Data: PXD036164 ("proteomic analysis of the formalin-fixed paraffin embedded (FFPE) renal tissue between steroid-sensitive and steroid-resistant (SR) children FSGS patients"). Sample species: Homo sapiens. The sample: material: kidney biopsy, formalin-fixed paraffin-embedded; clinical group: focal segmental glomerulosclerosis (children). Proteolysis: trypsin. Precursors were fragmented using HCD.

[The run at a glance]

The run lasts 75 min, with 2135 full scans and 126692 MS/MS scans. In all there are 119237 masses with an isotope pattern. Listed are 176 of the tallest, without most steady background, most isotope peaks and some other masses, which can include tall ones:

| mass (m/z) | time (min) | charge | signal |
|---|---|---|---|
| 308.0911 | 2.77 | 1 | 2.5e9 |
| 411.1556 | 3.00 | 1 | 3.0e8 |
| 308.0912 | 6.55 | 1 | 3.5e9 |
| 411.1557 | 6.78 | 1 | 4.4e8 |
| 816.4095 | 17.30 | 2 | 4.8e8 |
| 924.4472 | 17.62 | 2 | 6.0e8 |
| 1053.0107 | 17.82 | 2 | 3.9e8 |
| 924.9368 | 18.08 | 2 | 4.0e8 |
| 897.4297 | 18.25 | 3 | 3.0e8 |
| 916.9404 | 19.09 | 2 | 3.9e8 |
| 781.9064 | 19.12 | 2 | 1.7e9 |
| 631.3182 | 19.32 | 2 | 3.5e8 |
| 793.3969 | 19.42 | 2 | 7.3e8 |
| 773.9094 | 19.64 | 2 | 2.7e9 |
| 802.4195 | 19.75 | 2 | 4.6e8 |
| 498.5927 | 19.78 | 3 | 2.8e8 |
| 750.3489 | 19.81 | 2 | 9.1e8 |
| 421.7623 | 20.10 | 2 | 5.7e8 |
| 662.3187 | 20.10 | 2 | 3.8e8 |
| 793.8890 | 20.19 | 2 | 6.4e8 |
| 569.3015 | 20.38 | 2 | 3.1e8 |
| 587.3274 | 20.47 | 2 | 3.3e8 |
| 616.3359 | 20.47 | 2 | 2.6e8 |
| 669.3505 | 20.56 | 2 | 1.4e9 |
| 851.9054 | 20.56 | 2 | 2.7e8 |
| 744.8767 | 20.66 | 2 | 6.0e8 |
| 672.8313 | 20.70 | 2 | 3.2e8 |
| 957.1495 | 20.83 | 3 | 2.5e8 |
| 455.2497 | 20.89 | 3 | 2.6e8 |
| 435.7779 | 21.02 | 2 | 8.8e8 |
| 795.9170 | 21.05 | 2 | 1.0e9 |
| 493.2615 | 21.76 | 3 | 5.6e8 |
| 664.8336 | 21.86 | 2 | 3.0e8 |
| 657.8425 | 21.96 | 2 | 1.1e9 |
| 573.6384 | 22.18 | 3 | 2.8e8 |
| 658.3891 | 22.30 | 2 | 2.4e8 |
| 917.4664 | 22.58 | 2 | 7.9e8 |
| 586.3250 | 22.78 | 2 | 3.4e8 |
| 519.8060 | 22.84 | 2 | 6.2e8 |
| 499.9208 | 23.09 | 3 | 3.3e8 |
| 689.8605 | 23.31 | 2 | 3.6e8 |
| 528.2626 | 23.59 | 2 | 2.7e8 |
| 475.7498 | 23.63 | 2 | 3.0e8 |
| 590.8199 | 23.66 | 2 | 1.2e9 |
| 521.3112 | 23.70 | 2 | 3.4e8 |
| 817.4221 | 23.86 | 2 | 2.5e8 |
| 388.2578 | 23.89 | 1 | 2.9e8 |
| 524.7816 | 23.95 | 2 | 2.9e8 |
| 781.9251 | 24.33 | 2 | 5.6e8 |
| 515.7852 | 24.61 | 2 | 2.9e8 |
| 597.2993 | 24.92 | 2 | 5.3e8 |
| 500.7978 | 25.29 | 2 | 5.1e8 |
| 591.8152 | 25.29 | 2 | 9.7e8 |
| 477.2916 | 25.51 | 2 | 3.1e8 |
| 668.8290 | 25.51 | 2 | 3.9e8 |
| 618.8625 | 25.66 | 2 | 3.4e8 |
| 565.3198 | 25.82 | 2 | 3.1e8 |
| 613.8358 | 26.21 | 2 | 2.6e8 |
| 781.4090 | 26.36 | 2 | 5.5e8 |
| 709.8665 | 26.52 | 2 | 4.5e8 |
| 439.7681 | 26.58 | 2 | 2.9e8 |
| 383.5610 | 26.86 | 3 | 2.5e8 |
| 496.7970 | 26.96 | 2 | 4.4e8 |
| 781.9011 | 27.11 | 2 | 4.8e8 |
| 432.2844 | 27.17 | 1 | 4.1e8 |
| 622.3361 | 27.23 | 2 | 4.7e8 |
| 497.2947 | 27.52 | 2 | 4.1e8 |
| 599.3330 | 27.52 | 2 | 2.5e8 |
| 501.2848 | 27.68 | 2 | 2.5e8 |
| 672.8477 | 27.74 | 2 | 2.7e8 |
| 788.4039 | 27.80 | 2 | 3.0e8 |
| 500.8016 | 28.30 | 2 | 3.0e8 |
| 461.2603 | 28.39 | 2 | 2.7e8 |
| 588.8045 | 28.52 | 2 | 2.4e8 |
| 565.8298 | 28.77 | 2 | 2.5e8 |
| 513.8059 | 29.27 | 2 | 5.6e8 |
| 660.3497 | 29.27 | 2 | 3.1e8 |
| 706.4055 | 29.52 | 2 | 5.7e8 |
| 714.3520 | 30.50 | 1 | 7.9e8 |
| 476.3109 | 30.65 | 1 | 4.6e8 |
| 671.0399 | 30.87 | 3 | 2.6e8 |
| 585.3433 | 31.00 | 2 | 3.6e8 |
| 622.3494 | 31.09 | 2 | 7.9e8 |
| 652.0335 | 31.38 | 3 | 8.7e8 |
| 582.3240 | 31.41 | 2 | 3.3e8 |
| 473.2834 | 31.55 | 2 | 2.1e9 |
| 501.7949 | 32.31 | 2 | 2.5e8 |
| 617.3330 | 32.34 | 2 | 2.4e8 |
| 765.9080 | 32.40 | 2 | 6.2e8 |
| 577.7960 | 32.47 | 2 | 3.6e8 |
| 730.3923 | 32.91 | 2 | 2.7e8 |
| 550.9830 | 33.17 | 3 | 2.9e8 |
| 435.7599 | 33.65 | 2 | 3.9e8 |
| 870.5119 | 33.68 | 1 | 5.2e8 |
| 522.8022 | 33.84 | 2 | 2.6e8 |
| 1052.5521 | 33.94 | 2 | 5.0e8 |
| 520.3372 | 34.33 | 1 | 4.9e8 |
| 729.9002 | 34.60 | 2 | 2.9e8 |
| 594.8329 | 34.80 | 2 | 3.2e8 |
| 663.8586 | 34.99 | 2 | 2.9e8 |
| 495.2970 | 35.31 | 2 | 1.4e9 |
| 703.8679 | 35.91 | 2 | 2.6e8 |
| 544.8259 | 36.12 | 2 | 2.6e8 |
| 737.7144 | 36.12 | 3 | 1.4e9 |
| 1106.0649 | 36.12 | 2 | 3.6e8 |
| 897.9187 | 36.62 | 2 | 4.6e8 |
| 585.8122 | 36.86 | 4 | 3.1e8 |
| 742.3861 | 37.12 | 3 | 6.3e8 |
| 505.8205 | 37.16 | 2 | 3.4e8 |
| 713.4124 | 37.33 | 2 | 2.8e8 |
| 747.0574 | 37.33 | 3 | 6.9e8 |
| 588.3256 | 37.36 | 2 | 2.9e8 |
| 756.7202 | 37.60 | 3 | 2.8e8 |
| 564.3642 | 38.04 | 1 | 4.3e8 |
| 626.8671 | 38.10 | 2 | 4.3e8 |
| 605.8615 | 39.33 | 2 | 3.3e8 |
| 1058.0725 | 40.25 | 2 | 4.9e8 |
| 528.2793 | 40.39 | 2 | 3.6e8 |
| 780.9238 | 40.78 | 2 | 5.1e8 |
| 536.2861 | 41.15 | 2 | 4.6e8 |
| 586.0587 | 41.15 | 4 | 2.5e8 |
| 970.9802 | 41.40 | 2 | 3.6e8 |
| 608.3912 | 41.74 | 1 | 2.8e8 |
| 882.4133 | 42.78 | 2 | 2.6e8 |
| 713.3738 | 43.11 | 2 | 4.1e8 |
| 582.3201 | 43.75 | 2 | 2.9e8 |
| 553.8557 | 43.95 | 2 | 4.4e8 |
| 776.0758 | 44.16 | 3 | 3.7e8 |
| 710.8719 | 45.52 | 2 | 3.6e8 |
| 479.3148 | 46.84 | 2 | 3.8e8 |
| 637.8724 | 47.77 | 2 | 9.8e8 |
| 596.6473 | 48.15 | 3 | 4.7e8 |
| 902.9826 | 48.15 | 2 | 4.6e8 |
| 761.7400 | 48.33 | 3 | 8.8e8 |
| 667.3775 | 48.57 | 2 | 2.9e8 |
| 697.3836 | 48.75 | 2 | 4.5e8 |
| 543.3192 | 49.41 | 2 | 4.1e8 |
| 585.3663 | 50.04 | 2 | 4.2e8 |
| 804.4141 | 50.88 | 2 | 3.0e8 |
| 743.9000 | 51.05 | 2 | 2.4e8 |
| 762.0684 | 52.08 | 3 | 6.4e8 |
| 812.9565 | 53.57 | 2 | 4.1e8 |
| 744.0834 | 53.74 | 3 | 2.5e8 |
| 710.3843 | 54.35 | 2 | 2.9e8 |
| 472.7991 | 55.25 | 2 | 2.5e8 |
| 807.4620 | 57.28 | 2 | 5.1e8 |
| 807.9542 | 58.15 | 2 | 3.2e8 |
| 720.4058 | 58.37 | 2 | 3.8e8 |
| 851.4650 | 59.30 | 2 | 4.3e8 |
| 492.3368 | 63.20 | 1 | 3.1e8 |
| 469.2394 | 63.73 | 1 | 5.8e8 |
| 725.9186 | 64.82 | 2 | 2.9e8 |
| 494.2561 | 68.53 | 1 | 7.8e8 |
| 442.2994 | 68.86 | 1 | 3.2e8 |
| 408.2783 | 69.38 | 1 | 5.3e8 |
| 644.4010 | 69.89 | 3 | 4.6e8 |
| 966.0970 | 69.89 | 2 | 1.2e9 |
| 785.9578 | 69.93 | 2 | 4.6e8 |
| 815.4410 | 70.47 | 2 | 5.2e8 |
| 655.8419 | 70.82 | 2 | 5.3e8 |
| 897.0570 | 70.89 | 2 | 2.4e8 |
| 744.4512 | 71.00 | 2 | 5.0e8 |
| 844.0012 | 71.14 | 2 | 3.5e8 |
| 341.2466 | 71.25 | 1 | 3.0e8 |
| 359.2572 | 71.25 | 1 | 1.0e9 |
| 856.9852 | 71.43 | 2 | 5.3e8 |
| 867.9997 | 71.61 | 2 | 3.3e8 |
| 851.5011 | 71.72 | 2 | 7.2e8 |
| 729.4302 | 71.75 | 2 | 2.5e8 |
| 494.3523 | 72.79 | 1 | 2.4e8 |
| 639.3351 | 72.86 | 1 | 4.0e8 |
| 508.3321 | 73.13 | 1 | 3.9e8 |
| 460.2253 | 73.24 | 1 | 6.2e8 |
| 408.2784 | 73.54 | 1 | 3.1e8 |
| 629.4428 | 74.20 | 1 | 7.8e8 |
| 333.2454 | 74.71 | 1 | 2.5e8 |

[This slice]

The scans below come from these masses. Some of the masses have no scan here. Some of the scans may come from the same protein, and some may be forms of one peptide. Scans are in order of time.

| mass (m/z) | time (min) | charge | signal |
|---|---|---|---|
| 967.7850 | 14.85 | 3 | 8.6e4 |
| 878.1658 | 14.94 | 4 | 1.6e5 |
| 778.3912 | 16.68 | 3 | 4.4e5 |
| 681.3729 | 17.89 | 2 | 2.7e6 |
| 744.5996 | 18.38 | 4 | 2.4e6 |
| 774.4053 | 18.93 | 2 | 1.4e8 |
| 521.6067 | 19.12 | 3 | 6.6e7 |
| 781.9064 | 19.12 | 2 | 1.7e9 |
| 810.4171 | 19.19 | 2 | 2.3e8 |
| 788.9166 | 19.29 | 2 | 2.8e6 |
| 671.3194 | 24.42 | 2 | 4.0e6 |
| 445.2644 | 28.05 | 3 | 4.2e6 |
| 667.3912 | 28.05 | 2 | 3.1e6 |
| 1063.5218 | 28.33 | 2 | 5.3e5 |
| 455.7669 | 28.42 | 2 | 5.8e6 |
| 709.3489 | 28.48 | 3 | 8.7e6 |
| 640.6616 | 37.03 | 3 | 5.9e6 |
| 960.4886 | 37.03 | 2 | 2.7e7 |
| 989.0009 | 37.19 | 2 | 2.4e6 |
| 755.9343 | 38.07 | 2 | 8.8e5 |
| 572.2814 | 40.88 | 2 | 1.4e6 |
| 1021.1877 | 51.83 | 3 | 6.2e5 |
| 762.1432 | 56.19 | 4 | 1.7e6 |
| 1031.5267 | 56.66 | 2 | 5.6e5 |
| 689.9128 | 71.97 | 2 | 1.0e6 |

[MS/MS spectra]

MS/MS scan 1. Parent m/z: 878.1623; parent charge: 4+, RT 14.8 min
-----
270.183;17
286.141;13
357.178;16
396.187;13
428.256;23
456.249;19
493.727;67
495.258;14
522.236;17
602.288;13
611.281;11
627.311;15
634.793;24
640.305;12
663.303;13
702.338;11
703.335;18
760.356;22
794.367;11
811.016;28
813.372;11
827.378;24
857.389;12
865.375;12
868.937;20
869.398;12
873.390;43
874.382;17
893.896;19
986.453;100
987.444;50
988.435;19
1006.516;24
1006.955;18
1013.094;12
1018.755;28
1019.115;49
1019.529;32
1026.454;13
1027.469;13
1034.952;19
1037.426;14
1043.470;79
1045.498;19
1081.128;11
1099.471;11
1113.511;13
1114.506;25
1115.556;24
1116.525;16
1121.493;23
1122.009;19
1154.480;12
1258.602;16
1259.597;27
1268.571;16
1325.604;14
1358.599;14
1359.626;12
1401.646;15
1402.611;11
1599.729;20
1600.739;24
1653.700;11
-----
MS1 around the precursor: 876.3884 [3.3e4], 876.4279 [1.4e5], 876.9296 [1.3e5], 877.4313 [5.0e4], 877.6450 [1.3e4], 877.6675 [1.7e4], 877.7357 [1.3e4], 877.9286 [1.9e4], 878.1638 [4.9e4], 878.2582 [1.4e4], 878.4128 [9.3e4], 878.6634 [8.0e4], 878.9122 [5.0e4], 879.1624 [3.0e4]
Candidates, best first: no peptide assigned

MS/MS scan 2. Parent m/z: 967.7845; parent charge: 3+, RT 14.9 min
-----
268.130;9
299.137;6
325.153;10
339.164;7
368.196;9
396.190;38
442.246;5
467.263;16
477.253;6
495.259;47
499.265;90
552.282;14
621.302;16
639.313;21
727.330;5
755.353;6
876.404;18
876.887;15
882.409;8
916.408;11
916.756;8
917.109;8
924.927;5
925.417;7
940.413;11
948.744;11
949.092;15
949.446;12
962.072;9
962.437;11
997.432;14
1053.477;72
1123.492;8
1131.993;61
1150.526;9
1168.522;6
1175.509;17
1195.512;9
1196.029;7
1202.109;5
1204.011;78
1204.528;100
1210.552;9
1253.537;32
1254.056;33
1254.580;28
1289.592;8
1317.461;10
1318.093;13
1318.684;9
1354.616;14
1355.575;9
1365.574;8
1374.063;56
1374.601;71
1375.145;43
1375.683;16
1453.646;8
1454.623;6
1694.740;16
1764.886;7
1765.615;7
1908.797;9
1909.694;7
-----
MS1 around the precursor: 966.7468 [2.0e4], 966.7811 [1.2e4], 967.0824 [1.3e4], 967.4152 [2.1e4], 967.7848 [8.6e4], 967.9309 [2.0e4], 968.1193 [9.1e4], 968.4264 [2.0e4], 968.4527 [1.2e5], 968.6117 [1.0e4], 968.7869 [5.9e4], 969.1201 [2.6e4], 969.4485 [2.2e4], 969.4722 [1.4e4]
Candidates, best first:
- GPP[+15.9949]GAVGSP[+15.9949]GVNGAP[+15.9949]GEAGRDGNPGNDGPP[+15.9949]GR (prob. 0.35)
Protein: Collagen alpha-2(I) chain (COL1A2, P08123), if the peptide is right
Fragment annotation: 268.130: b3; 299.137: y6-17(2+); 325.153: b4; 368.196: a5; 396.190: b5; 442.246: y4; 467.263: a6; 477.253: b6-18; 495.259: b6; 499.265: y5; 552.282: b7; 621.302: b8-18; 639.313: b8; 876.404: y18(2+); 882.409: y9; 916.408: b21-17(2+); 924.927: b21(2+); 940.413: y20(2+); 997.432: y21(2+); 1053.477: y11; 1123.492: y24-17(2+); 1195.512: y26-17(2+)

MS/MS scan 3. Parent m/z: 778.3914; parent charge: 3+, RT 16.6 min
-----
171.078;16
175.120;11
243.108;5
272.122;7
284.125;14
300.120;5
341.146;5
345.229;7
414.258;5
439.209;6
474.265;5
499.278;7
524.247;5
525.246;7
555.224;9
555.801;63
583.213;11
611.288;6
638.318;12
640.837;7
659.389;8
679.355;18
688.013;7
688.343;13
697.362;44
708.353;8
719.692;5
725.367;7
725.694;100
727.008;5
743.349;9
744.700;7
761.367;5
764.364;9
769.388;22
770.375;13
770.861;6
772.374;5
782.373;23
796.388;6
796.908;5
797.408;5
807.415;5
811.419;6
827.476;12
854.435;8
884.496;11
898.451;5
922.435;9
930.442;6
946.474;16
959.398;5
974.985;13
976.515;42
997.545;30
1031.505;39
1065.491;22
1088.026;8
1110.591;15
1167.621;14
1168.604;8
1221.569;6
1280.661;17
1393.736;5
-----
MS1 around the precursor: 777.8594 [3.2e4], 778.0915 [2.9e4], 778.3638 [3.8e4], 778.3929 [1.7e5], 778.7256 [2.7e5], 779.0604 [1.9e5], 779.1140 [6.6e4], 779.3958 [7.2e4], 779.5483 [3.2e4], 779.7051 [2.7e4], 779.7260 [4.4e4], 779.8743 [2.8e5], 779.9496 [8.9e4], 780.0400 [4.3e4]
Candidates, best first:
- TGP[+15.9949]P[+15.9949]GPSGISGP[+15.9949]P[+15.9949]GP[+15.9949]P[+15.9949]GPAGKEGLR (prob. 0.85)
Protein: Collagen alpha-2(I) chain (COL1A2, P08123)
Fragment annotation: 171.078: GP[+15.9949] internal; 175.120: y1; 272.122: b3; 284.125: GP[+15.9949]P[+15.9949] internal; 341.146: GP[+15.9949]P[+15.9949]G internal; 345.229: y3; 474.265: y4; 499.278: y10(2+); 555.801: y11(2+); 640.837: y13(2+); 659.389: y6; 688.013: y22(3+); 688.343: y14-18(2+); 697.362: y14(2+); 725.694: y23(3+); 744.700: y24(3+); 769.388: y16(2+); 772.374: p-18(3+); 796.388: b9; 827.476: y8; 854.435: y18(2+); 884.496: y9; 922.435: b11-18; 930.442: b21(2+); 946.474: y20(2+); 974.985: y21(2+); 997.545: y10; 1031.505: y22(2+); 1088.026: y23(2+); 1110.591: y11; 1167.621: y12; 1280.661: y13

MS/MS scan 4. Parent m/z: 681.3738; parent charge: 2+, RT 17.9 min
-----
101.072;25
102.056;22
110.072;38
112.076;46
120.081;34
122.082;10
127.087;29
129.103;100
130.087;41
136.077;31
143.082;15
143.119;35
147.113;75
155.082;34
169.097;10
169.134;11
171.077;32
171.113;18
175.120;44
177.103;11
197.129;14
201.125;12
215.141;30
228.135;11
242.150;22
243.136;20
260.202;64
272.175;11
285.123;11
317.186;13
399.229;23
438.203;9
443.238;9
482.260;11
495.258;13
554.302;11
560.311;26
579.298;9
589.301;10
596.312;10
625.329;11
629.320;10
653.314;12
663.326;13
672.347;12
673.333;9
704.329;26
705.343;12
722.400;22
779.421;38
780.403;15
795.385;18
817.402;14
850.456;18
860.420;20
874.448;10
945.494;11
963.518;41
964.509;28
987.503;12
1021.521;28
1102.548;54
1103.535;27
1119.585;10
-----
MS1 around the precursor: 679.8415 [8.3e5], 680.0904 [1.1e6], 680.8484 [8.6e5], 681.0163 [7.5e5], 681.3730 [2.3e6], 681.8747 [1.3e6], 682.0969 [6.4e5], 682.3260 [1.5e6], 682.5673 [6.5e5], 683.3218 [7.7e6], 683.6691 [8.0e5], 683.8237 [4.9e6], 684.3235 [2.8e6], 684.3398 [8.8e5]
Candidates, best first:
- IGAVGNAGPAGPAGPR (prob. 0.99)
Protein: Collagen alpha-2(I) chain (COL1A2, P08123)
Fragment annotation: 143.119: a2; 171.113: b2; 175.120: y1; 228.135: GAV internal; 242.150: b3; 272.175: y2; 495.258: b6-17; 554.302: y6; 596.312: y14(2+); 625.329: y7; 722.400: y8; 779.421: y9; 850.456: y10; 945.494: b12-17; 964.509: y11; 1021.521: y12

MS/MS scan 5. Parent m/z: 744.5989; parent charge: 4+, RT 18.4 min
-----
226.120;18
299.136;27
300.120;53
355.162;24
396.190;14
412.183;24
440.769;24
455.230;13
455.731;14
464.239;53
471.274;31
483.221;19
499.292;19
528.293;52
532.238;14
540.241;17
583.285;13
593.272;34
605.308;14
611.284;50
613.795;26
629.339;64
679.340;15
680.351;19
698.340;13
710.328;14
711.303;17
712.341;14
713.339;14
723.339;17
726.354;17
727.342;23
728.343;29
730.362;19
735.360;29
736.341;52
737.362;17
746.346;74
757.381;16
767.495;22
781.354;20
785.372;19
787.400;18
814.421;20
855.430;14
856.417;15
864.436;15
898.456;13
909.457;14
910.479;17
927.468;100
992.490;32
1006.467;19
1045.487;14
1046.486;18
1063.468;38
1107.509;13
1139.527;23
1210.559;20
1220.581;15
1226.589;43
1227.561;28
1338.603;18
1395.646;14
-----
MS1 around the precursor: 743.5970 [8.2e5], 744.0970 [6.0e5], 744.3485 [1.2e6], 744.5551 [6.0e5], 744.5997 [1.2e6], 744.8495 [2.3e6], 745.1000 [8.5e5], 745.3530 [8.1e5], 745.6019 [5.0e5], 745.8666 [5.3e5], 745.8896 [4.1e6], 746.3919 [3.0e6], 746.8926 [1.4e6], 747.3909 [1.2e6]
Candidates, best first:
- GP[+15.9949]P[+15.9949]GAAGAP[+15.9949]GPQGFQGPAGEP[+15.9949]GEP[+15.9949]GQTGPAGAR (prob. 0.65)
Protein: Collagen alpha-2(I) chain (COL1A2, P08123), if the peptide is right
Fragment annotation: 226.120: PQ internal; 299.136: P[+15.9949]GQ internal; 300.120: GEP[+15.9949] internal; 355.162: P[+15.9949]P[+15.9949]GA internal; 396.190: P[+15.9949]GPQ internal; 412.183: b5; 455.230: y10-18(2+); 455.731: y10-17(2+); 464.239: y10(2+); 471.274: y5; 483.221: b6; 528.293: y6; 540.241: b7; 583.285: a8; 593.272: b8-18; 611.284: b8; 613.795: y13(2+); 629.339: y7; 781.354: b10; 814.421: y9; 909.457: y10-18; 927.468: y10; 1006.467: b12; 1045.487: b13-18; 1046.486: b13-18 isotope; 1063.468: b13; 1210.559: b14; 1226.589: y13; 1338.603: b15; 1395.646: b16

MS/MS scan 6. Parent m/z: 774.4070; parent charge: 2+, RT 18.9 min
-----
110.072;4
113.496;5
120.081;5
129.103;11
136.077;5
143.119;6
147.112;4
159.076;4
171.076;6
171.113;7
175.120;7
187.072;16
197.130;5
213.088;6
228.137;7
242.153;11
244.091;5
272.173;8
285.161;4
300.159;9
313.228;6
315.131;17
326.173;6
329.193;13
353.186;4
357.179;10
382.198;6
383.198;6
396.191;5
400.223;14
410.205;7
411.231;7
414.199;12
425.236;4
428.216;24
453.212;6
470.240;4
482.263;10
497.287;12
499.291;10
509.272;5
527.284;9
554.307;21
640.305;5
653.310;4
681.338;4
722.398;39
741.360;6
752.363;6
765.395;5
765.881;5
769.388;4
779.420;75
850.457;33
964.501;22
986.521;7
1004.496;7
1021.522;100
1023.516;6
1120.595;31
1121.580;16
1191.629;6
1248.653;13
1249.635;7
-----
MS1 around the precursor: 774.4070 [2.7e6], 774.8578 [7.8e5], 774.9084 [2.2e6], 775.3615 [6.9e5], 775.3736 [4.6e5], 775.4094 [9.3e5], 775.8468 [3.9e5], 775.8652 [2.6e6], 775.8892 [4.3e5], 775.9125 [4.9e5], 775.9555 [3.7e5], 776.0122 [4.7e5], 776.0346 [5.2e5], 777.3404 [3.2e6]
Compared with scan 4, this peptide measures about 186.07 Da heavier. Recurring here: scan 4's y1, y2, y6, y8, y9, y10, y11 and y12. Shifted by that mass: scan 4's b2 to 357.179 (b4 here), b3 to 428.216 (b5 here).
Candidates, best first:
- GEIGAVGNAGPAGPAGPR (prob. 0.99)
Protein: Collagen alpha-2(I) chain (COL1A2, P08123)
Fragment annotation: 143.119: IG-28 internal; 159.076: a2; 171.113: IG internal; 175.120: y1; 187.072: b2; 228.137: GAV internal; 242.153: IGA internal; 272.173: y2; 300.159: b3; 329.193: y3; 357.179: b4; 400.223: a5; 410.205: b5-18; 428.216: b5; 497.287: y5; 499.291: a6; 509.272: b6-18; 527.284: b6; 554.307: y6; 722.398: y8; 752.363: b9-17; 765.395: p-18(2+); 769.388: b9; 779.420: y9; 850.457: y10; 964.501: y11; 1004.496: y12-17; 1021.522: y12; 1120.595: y13; 1191.629: y14; 1248.653: y15

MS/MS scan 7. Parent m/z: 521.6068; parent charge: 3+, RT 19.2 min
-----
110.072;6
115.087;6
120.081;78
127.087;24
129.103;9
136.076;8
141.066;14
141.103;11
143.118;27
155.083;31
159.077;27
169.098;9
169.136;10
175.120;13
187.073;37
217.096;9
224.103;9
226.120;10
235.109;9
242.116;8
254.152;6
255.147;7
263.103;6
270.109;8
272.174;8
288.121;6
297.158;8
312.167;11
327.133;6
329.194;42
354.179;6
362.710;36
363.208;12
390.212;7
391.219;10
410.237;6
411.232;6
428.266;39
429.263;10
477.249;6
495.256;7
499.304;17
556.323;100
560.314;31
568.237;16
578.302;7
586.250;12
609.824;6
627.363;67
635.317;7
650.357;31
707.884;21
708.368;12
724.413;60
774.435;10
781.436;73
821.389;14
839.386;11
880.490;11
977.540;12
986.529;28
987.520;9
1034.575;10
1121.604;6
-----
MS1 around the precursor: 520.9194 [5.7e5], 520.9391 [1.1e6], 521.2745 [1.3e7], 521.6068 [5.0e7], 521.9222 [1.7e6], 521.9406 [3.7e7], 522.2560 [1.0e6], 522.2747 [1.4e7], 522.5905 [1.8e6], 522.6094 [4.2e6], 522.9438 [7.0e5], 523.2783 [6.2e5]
Candidates, best first:
- GETGPSGPVGPAGAVGPR (prob. 0.99)
Protein: Collagen alpha-2(I) chain (COL1A2, P08123)
Fragment annotation: 127.087: GP-28 internal; 141.103: PA-28 internal; 155.083: GP internal; 159.077: a2; 169.098: PA internal; 175.120: y1; 187.073: b2; 224.103: GPS-18 internal; 226.120: GPA internal; 242.116: GPS internal; 254.152: GPV internal; 255.147: y2-17; 270.109: b3-18; 272.174: y2; 288.121: b3; 297.158: PAGA internal; 312.167: y3-17; 327.133: b4-18; 329.194: y3; 362.710: y8(2+); 391.219: y9(2+); 411.232: y4-17; 428.266: y4; 495.256: PSGPVG internal; 499.304: y5; 556.323: y6; 568.237: b7-18; 586.250: b7; 609.824: y14(2+); 627.363: y7; 724.413: y8; 781.436: y9; 821.389: b10-18; 839.386: b10; 880.490: y10; 977.540: y11; 1034.575: y12; 1121.604: y13

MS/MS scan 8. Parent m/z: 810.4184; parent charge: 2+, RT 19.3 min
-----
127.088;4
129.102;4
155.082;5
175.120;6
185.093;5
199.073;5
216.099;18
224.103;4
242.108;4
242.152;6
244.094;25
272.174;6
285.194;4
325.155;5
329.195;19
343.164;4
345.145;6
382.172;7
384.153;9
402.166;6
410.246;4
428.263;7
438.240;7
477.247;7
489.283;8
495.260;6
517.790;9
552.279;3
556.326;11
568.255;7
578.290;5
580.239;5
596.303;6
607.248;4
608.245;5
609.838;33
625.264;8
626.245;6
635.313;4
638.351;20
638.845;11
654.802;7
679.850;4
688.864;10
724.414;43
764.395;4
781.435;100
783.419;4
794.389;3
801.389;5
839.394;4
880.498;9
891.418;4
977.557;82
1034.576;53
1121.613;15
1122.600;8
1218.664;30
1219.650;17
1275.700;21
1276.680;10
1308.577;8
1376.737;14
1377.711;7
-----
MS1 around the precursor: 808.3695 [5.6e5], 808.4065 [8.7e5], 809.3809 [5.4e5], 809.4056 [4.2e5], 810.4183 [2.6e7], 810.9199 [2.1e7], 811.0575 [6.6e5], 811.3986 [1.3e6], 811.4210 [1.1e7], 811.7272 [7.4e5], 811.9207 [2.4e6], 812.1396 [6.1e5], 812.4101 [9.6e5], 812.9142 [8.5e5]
Candidates, best first:
- [+57.0215]-GETGPSGPVGPAGAVGPR (prob. 0.40)
- GE[+57.0215]TGPSGPVGPAGAVGPR (prob. 0.25)
Protein: Collagen alpha-2(I) chain (COL1A2, P08123), if the peptide is right
Fragment annotation for the first candidate: 127.088: GP-28 internal; 155.082: GP internal; 175.120: y1; 185.093: PS internal; 216.099: a2; 244.094: b2; 272.174: y2; 329.195: y3; 343.164: TGPS internal; 345.145: b3; 384.153: b4-18; 402.166: b4; 428.263: y4; 438.240: PSGPV internal; 489.283: y11(2+); 495.260: PSGPVG internal; 517.790: y12(2+); 556.326: y6; 609.838: y14(2+); 625.264: b7-18; 638.351: y15(2+); 724.414: y8; 781.435: y9; 839.394: b9; 880.498: y10; 977.557: y11; 1034.576: y12; 1121.613: y13; 1218.664: y14; 1376.737: y16

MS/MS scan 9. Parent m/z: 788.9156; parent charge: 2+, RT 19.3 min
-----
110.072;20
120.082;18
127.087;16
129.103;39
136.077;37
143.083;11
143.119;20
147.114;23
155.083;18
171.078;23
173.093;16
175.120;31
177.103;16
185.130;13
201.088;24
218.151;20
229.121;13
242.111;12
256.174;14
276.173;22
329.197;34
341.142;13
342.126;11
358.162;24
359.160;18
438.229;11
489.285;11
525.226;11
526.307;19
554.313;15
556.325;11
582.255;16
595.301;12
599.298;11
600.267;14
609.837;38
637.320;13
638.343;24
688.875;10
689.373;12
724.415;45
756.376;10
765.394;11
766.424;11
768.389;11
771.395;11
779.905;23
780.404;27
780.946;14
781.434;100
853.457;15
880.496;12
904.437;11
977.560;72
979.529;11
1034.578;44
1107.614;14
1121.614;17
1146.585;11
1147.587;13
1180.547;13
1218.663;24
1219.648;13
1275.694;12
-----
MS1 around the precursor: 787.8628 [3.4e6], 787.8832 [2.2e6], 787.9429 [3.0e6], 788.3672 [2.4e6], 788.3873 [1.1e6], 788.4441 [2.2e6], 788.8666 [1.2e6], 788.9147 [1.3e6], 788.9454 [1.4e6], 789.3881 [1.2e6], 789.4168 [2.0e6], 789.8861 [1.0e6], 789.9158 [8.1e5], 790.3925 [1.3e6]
Compared with scan 7, the neutral mass is about 14.02 Da heavier. Shared peaks include scan 7's y6, y8, y9, y10, y11, y12, y13 and y14(2+). Shifted by that mass: scan 7's b2 to 201.088, b7 to 600.267.
Candidates, best first:
- GE[+14.0157]TGPSGPVGPAGAVGPR (prob. 0.90)
Protein: Collagen alpha-2(I) chain (COL1A2, P08123)
Fragment annotation: 127.087: GP-28 internal; 155.083: GP internal; 173.093: a2; 175.120: y1; 201.088: b2; 329.197: y3; 341.142: b4-18; 359.160: b4; 489.285: y11(2+); 525.226: b6-18; 556.325: y6; 582.255: b7-18; 600.267: b7; 609.837: y14(2+); 638.343: y15(2+); 688.875: y16(2+); 689.373: y16(2+) isotope; 724.415: y8; 779.905: p-18(2+); 780.404: p-17(2+); 781.434: y9; 880.496: y10; 977.560: y11; 1034.578: y12; 1121.614: y13; 1218.663: y14; 1275.694: y15

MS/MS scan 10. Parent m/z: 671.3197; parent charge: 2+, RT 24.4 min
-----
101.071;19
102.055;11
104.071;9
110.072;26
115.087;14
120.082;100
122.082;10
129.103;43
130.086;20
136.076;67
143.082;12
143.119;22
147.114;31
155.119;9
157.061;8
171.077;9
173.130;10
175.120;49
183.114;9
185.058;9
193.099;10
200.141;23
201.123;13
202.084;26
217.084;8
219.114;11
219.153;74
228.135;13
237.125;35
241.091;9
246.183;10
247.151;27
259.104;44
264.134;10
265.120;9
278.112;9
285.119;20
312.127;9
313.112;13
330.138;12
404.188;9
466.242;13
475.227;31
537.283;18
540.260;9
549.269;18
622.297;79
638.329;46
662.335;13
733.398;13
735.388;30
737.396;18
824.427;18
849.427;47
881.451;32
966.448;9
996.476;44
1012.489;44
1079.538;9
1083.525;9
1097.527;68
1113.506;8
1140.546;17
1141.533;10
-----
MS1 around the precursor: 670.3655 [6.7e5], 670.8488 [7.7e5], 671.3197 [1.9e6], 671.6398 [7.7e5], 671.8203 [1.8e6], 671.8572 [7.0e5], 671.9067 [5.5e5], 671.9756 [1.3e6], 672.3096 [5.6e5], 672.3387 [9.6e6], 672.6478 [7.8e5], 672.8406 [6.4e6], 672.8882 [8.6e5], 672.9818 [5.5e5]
Candidates, best first:
- SNGAYNIFANDR (prob. 0.99)
Protein: Nidogen-1 (NID1, P14543)
Fragment annotation: 120.082: imm F; 136.076: imm Y; 175.120: y1; 185.058: b2-17; 200.141: NI-28 internal; 202.084: b2; 219.114: FA internal; 228.135: NI internal; 241.091: b3-18; 259.104: b3; 278.112: YN internal; 312.127: b4-18; 313.112: b4-17; 330.138: b4; 404.188: y3; 475.227: y4; 622.297: y5; 735.388: y6; 849.427: y7; 1012.489: y8; 1083.525: y9; 1140.546: y10

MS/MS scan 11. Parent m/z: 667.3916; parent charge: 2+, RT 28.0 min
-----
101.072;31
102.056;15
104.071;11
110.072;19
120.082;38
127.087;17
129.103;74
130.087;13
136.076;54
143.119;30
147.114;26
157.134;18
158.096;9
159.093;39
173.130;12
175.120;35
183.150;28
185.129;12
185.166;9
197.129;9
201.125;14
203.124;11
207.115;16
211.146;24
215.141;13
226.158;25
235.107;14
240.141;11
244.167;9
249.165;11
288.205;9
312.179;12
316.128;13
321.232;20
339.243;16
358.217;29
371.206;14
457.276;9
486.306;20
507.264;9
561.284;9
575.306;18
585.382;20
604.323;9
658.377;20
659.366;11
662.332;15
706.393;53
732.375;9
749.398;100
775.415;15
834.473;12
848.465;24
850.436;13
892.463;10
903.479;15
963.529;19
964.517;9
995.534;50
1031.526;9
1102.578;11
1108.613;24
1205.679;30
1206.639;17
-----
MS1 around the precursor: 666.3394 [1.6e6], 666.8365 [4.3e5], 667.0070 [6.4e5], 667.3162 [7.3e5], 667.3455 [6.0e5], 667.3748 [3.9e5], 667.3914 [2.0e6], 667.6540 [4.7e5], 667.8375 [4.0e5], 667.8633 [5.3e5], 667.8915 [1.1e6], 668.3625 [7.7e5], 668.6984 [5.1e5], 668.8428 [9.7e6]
Candidates, best first:
- KPIFVPLSNYR (prob. 0.99)
Protein: Napsin-A (NAPSA, O96009)
Fragment annotation: 120.082: imm F; 136.076: imm Y; 175.120: y1; 226.158: b2; 321.232: b3-18; 339.243: b3; 358.217: PIF internal; 486.306: b4; 585.382: b5; 658.377: p-18(2+); 732.375: y6-17; 749.398: y6; 848.465: y7; 995.534: y8; 1108.613: y9; 1205.679: y10

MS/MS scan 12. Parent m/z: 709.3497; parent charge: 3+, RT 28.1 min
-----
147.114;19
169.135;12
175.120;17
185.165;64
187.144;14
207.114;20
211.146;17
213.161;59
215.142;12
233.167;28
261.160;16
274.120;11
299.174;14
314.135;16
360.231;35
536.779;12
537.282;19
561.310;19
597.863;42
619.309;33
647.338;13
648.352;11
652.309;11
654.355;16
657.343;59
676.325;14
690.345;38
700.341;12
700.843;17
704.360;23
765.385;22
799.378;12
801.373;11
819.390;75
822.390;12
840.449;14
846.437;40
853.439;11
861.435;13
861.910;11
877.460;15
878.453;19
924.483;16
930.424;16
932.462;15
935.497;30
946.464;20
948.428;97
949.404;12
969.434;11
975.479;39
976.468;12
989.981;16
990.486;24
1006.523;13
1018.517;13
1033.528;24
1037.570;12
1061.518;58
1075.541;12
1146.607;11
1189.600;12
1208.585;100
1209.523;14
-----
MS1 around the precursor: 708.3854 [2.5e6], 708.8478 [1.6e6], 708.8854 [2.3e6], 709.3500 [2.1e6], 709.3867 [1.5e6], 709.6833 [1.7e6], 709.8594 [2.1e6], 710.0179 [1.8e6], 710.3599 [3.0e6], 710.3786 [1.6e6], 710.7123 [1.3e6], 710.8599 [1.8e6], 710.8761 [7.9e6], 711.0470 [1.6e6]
Candidates, best first:
- FSGIDEHGHLTIDTELEGR (prob. 0.90)
Protein: Nidogen-1 (NID1, P14543)
Fragment annotation: 175.120: y1; 207.114: a2; 274.120: b3-18; 704.360: y6; 801.373: y7-18; 819.390: y7; 932.462: y8; 946.464: y17(2+); 976.468: b18(2+); 989.981: y18(2+); 990.486: y18(2+) isotope; 1033.528: y9; 1146.607: y10

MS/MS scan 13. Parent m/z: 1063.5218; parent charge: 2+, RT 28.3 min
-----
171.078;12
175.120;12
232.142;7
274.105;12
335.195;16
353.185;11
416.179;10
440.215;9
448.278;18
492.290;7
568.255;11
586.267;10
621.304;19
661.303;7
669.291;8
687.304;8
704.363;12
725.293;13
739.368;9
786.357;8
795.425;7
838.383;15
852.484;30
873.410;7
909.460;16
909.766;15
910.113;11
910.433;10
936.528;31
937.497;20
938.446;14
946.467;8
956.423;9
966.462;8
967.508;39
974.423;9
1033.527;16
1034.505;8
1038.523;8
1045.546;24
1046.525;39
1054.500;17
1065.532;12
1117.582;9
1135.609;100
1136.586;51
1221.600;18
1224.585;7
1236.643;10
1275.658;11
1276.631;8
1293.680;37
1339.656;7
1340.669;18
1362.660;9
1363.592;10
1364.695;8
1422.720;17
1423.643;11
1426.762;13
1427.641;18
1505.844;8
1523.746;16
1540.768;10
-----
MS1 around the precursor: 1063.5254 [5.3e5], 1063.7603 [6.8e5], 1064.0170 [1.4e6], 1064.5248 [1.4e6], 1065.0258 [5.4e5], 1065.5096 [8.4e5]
Same neutral mass as scan 12, in a different charge state and at about the same time. Shared peaks include scan 12's y1, y6, y9 and y17(2+).
Candidates, best first:
- FSGIDEHGHLTIDTELEGR (prob. 0.90)
Protein: Nidogen-1 (NID1, P14543)
Fragment annotation: 175.120: y1; 232.142: y2; 704.363: y6; 946.467: y17(2+); 1033.527: y9

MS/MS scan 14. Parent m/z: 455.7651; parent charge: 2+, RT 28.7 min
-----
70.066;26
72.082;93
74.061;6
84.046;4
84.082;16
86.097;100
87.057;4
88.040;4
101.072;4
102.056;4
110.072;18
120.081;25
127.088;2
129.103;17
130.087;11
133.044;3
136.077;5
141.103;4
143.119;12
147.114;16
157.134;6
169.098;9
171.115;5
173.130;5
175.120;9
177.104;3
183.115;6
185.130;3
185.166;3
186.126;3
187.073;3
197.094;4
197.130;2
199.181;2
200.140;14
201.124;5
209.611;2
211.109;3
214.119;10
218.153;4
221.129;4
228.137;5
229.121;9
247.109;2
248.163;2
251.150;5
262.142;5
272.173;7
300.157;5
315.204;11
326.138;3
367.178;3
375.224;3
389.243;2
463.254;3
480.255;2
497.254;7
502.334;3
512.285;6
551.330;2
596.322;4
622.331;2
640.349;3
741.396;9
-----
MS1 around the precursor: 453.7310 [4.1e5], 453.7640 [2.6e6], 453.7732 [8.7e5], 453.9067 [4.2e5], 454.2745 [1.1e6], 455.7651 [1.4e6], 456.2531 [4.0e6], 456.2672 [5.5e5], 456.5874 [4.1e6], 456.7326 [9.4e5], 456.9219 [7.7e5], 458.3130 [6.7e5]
Candidates, best first:
- [+27.9949]-AFLHVPAK (prob. 0.70)
Protein: Nidogen-1 (NID1, P14543), if the peptide is right
Fragment annotation: 70.066: imm P; 72.082: imm V; 84.082: imm K-17; 86.097: imm L/I; 110.072: imm H; 120.081: imm F; 129.103: y1-18; 130.087: y1-17; 141.103: PA-28 internal; 147.114: y1; 169.098: PA internal; 197.130: VP internal; 200.140: y2-18; 201.124: y2-17; 218.153: y2; 247.109: b2; 251.150: LH internal; 315.204: y3; 497.254: b4; 551.330: y5; 596.322: b5

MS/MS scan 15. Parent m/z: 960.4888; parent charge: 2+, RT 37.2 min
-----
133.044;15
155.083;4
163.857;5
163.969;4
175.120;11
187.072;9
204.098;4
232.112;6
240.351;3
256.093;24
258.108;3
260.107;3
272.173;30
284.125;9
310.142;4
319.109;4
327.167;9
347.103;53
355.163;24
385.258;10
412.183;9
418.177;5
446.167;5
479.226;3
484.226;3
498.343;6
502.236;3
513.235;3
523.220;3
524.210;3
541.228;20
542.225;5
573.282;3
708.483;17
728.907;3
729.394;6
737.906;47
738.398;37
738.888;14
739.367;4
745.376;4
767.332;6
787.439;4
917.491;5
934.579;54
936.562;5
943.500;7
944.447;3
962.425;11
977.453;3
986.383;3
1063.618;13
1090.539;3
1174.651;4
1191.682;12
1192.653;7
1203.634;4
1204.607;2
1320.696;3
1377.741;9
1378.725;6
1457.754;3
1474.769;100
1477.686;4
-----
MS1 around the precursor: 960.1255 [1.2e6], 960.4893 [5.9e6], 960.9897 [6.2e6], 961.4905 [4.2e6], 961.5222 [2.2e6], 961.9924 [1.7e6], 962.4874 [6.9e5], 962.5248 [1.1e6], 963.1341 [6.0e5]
Candidates, best first:
- GEC[+57.0215]VPGEQEPEPILIPR (prob. 0.99)
Protein: Protein AMBP (AMBP, P02760)
Fragment annotation: 133.044: imm C(cam); 155.083: PG internal; 175.120: y1; 187.072: b2; 232.112: C[+57.0215]V-28 internal; 258.108: EQ internal; 260.107: C[+57.0215]V internal; 272.173: y2; 284.125: PGE internal; 319.109: a3; 347.103: b3; 355.163: QEP internal; 385.258: y3; 412.183: PGEQ internal; 418.177: a4; 446.167: b4; 498.343: y4; 541.228: PGEQE internal; 708.483: y6; 728.907: y13-18(2+); 729.394: y13-17(2+); 737.906: y13(2+); 787.439: y14(2+); 934.579: y8; 986.383: b9; 1063.618: y9; 1174.651: y10-17; 1191.682: y10; 1377.741: y12; 1457.754: y13-17

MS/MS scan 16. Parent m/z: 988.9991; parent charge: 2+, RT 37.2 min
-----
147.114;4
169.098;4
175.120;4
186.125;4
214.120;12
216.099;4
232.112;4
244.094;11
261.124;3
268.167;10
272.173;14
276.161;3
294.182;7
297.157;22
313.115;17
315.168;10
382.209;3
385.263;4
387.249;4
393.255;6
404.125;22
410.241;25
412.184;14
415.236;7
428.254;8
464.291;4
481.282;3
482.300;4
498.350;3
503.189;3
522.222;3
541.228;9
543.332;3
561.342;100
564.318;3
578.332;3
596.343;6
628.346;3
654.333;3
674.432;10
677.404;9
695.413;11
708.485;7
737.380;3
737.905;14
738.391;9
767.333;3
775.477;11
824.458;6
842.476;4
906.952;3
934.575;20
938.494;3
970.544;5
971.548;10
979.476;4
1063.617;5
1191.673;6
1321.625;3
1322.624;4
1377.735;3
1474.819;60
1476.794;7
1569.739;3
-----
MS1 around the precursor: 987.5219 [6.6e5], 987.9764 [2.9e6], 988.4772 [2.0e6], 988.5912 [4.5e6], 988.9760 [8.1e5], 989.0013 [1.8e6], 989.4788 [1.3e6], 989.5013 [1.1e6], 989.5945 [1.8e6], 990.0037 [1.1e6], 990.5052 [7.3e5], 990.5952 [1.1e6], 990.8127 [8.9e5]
Relative to scan 15, this peptide measures about 57.02 Da heavier. The peaks in common include that scan's y2, y3, y6, y8, y9, y10, y12 and y13(2+). Moved by the same mass: scan 15's b2 to 244.094, b3 to 404.125, b4 to 503.189.
Candidates, best first:
- [+57.0215]-GEC[+57.0215]VPGEQEPEPILIPR (prob. 0.70)
Protein: Protein AMBP (AMBP, P02760), if the peptide is right
Fragment annotation: 175.120: y1; 216.099: a2; 244.094: b2; 272.173: y2; 385.263: y3; 404.125: b3; 412.184: PGEQ internal; 503.189: b4; 541.228: PGEQE internal; 596.343: y10(2+); 708.485: y6; 737.905: y13(2+); 934.575: y8; 1063.617: y9; 1191.673: y10; 1377.735: y12; 1474.819: y13

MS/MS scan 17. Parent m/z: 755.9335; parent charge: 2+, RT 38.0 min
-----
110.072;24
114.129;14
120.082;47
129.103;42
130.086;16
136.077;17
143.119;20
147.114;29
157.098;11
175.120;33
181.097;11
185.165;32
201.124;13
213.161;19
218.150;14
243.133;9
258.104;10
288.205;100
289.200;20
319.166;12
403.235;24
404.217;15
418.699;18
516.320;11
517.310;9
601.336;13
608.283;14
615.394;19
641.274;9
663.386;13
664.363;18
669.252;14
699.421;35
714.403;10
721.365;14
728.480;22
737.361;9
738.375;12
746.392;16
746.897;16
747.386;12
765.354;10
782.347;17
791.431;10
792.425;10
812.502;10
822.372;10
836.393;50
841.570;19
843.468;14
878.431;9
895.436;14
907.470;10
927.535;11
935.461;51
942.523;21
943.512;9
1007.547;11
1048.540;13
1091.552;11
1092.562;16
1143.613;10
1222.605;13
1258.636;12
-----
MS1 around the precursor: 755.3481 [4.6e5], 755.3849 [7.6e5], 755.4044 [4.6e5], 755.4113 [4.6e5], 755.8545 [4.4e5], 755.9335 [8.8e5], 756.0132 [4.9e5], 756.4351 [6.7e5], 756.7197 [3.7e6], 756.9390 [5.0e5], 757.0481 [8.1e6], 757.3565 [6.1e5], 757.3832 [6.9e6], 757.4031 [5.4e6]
Candidates, best first:
- LVQEVVELPVTER (prob. 0.75)
Protein: TBC1 domain family member 10A (TBC1D10A, Q9BXI6), if the peptide is right
Fragment annotation: 175.120: y1; 185.165: a2; 213.161: b2; 601.336: y5; 714.403: y6; 843.468: y7; 942.523: y8

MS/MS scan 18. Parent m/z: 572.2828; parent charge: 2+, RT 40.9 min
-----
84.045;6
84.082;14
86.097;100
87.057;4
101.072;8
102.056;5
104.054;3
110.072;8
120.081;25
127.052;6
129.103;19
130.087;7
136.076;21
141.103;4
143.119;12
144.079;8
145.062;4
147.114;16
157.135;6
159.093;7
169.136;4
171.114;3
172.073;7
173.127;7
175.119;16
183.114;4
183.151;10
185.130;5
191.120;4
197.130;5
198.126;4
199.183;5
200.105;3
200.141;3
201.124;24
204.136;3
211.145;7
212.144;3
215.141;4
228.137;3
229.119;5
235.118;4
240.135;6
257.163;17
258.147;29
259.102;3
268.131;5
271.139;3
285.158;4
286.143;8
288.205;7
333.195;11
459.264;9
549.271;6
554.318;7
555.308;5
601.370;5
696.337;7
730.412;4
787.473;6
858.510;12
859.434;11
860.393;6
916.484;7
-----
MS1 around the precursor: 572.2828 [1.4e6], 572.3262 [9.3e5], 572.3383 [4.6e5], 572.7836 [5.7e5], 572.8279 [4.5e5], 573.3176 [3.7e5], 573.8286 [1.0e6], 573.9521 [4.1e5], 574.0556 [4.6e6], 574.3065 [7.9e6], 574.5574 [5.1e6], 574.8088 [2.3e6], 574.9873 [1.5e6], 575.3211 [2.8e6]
Candidates, best first:
- [+57.0215]-NLYFTDWK (prob. 0.70)
Protein: Nidogen-1 (NID1, P14543), if the peptide is right
Fragment annotation: 84.082: imm K-17; 86.097: imm L/I; 87.057: imm N; 120.081: imm F; 129.103: y1-18; 130.087: y1-17; 136.076: imm Y; 144.079: a1; 147.114: y1; 159.093: imm W; 172.073: b1; 257.163: a2; 268.131: b2-17; 285.158: b2; 333.195: y2; 549.271: y4; 696.337: b5

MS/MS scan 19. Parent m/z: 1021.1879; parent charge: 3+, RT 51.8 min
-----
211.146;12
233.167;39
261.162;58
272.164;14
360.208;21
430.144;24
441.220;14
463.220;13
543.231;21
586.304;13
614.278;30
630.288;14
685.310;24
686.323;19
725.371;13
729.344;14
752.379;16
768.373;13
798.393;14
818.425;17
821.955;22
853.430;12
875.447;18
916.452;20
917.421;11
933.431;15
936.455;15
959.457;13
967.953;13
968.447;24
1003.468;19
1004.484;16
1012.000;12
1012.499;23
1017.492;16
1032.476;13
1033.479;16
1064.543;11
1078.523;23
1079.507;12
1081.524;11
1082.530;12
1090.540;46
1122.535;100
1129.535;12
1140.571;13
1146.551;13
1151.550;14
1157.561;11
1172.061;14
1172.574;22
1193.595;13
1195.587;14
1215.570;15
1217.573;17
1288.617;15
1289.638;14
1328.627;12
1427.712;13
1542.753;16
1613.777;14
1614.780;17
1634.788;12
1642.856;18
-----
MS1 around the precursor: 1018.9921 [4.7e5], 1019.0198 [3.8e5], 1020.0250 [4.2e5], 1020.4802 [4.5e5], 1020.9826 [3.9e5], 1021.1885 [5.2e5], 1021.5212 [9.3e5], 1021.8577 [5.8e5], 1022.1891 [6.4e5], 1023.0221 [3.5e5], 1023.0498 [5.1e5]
Candidates, best first:
- IFVGSSQVPIVFENTDLHSYVVM[+15.9949]NHGR (prob. 0.90)
Protein: Nidogen-1 (NID1, P14543)
Fragment annotation: 233.167: a2; 261.162: b2; 630.288: y5; 729.344: y6; 818.425: b8; 967.953: y16(2+); 968.447: y16(2+) isotope; 1017.492: y17(2+); 1078.523: y9; 1122.535: y19(2+); 1172.061: y20(2+); 1215.570: y10; 1328.627: y11

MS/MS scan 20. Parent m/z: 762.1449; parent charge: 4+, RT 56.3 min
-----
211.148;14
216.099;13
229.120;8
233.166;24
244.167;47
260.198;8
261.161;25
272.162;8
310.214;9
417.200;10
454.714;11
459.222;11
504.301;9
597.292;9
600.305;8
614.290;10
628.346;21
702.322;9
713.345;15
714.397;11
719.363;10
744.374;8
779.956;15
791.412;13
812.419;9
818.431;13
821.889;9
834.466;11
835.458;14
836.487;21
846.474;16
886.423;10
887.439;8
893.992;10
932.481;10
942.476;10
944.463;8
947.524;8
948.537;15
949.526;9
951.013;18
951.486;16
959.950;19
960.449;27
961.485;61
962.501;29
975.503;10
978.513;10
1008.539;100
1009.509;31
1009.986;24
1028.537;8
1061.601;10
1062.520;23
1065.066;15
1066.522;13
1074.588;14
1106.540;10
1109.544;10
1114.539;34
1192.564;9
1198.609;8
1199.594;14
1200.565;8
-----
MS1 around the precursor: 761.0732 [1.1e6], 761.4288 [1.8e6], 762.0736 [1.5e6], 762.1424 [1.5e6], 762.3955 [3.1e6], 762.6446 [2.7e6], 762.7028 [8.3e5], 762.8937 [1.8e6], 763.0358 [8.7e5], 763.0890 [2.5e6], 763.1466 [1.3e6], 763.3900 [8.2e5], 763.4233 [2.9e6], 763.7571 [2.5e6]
Relative to scan 19, this peptide measures about 15.99 Da lighter. Shared peaks include scan 19's b2 and b8. Shifted by that mass, divided by the ion's charge: scan 19's y5 to 614.290, y6 to 713.345, y9 to 1062.520, y10 to 1199.594, y16(2+) to 959.950.
Candidates, best first:
- IFVGSSQVPIVFENTDLHSYVVMNHGR (prob. 0.90)
Protein: Nidogen-1 (NID1, P14543)
Fragment annotation: 233.166: a2; 261.161: b2; 310.214: VPI internal; 614.290: y5; 713.345: y6; 719.363: b7; 812.419: y7; 818.431: b8; 821.889: y14(2+); 886.423: y15(2+); 959.950: y16(2+); 960.449: y16(2+) isotope; 1062.520: y9; 1114.539: y19(2+); 1199.594: y10

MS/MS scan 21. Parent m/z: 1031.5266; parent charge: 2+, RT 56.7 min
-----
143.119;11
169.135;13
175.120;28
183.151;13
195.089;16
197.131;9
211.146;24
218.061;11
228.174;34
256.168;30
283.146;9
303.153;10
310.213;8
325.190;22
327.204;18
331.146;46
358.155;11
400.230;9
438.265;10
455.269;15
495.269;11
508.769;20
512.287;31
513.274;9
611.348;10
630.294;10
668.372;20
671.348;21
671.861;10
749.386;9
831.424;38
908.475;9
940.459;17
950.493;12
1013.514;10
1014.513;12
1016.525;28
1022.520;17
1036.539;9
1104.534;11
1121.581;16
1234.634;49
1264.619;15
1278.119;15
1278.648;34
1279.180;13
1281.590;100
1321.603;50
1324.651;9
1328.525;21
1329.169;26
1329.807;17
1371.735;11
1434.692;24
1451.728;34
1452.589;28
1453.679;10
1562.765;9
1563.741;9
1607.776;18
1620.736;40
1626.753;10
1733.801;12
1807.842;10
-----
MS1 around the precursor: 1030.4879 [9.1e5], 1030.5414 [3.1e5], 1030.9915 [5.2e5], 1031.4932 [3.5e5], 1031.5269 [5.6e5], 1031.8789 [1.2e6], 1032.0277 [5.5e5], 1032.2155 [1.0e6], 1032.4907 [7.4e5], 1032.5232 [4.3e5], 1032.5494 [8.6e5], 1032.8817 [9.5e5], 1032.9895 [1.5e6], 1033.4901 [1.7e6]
Candidates, best first:
- [+57.0215]-VVAQGVGIPEDSIFTMADR (prob. 0.75)
Protein: Protein AMBP (AMBP, P02760), if the peptide is right
Fragment annotation: 175.120: y1; 228.174: a2; 256.168: b2; 327.204: b3; 455.269: b4; 512.287: b5; 611.348: b6; 668.372: b7; 940.459: y8; 1022.520: p-18(2+); 1281.590: y11; 1451.728: b14-18; 1607.776: y15

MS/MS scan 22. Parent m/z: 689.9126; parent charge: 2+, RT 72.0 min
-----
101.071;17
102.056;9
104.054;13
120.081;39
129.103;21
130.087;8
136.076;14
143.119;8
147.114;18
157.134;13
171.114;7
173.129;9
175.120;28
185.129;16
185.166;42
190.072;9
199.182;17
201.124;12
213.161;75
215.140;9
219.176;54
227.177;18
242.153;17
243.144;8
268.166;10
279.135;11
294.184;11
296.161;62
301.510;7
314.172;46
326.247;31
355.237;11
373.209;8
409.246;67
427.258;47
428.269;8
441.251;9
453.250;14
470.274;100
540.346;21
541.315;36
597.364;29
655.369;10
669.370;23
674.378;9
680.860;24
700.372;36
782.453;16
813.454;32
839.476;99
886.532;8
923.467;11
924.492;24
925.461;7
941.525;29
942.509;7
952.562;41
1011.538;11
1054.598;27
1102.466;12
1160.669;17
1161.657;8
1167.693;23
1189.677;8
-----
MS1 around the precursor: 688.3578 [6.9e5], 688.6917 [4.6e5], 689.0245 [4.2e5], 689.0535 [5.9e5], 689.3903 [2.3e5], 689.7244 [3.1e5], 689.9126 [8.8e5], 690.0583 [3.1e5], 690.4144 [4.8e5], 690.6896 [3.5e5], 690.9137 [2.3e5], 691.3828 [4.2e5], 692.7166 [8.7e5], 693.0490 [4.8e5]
Candidates, best first:
- [+27.9949]-LATLLGLQAPPTR (prob. 0.80)
- LAT[+27.9949]LLGLQAPPTR (prob. 0.05)
Protein: Eukaryotic translation initiation factor 3 subunit A (EIF3A, Q14152)
Fragment annotation for the first candidate: 101.071: imm Q; 143.119: LG-28 internal; 171.114: LG internal; 175.120: y1; 185.129: a2; 199.182: LL-28 internal; 215.140: TL internal; 227.177: LL internal; 242.153: LQ internal; 296.161: b3-18; 314.172: b3; 409.246: b4-18; 427.258: b4; 453.250: y4-17; 470.274: y4; 540.346: b5; 541.315: y5; 597.364: b6; 669.370: y6; 782.453: y7; 839.476: y8; 952.562: y9

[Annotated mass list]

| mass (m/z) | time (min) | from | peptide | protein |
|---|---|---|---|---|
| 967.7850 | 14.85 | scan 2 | GPP[+15.9949]GAVGSP[+15.9949]GVNGAP[+15.9949]GEAGRDGNPGNDGPP[+15.9949]GR (only a guess) | COL1A2, if the peptide is right |
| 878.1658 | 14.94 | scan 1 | not assigned | - |
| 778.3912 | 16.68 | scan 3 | TGP[+15.9949]P[+15.9949]GPSGISGP[+15.9949]P[+15.9949]GP[+15.9949]P[+15.9949]GPAGKEGLR | COL1A2 |
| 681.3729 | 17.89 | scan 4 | IGAVGNAGPAGPAGPR | COL1A2 |
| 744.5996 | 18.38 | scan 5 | GP[+15.9949]P[+15.9949]GAAGAP[+15.9949]GPQGFQGPAGEP[+15.9949]GEP[+15.9949]GQTGPAGAR (uncertain) | COL1A2, if the peptide is right |
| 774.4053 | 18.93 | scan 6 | GEIGAVGNAGPAGPAGPR | COL1A2 |
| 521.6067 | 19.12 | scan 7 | GETGPSGPVGPAGAVGPR | COL1A2 |
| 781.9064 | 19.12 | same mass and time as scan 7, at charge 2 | GETGPSGPVGPAGAVGPR | COL1A2 |
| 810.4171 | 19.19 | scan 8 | [+57.0215]-GETGPSGPVGPAGAVGPR (only a guess) | COL1A2, if the peptide is right |
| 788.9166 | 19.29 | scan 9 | GE[+14.0157]TGPSGPVGPAGAVGPR | COL1A2 |
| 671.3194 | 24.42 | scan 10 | SNGAYNIFANDR | NID1 |
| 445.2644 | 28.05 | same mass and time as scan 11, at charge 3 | KPIFVPLSNYR | NAPSA |
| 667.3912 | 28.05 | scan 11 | KPIFVPLSNYR | NAPSA |
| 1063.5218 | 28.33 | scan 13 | FSGIDEHGHLTIDTELEGR | NID1 |
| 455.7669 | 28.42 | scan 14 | [+27.9949]-AFLHVPAK (uncertain) | NID1, if the peptide is right |
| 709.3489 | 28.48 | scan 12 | FSGIDEHGHLTIDTELEGR | NID1 |
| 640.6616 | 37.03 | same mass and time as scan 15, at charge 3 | GEC[+57.0215]VPGEQEPEPILIPR | AMBP |
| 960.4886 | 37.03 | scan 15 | GEC[+57.0215]VPGEQEPEPILIPR | AMBP |
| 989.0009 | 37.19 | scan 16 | [+57.0215]-GEC[+57.0215]VPGEQEPEPILIPR (uncertain) | AMBP, if the peptide is right |
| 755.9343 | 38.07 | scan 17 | LVQEVVELPVTER (uncertain) | TBC1D10A, if the peptide is right |
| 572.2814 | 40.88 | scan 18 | [+57.0215]-NLYFTDWK (uncertain) | NID1, if the peptide is right |
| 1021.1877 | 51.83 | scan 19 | IFVGSSQVPIVFENTDLHSYVVM[+15.9949]NHGR | NID1 |
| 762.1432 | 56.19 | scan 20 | IFVGSSQVPIVFENTDLHSYVVMNHGR | NID1 |
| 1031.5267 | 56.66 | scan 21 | [+57.0215]-VVAQGVGIPEDSIFTMADR (uncertain) | AMBP, if the peptide is right |
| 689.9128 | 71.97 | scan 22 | [+27.9949]-LATLLGLQAPPTR (site uncertain) | EIF3A |

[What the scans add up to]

- Scans 3, 4, 6, 7 and 9: 4 peptides of Collagen alpha-2(I) chain (COL1A2, P08123). These scans cover residues 265-282, 795-819 and 979-996 of its 1366 residues. Scans 2, 5 and 8 may belong here too.
- Scans 10, 12, 13, 19 and 20: 3 peptides of Nidogen-1 (NID1, P14543). These scans cover residues 232-243, 442-468 and 537-555 of its 1247 residues. Scans 14 and 18 may belong here too.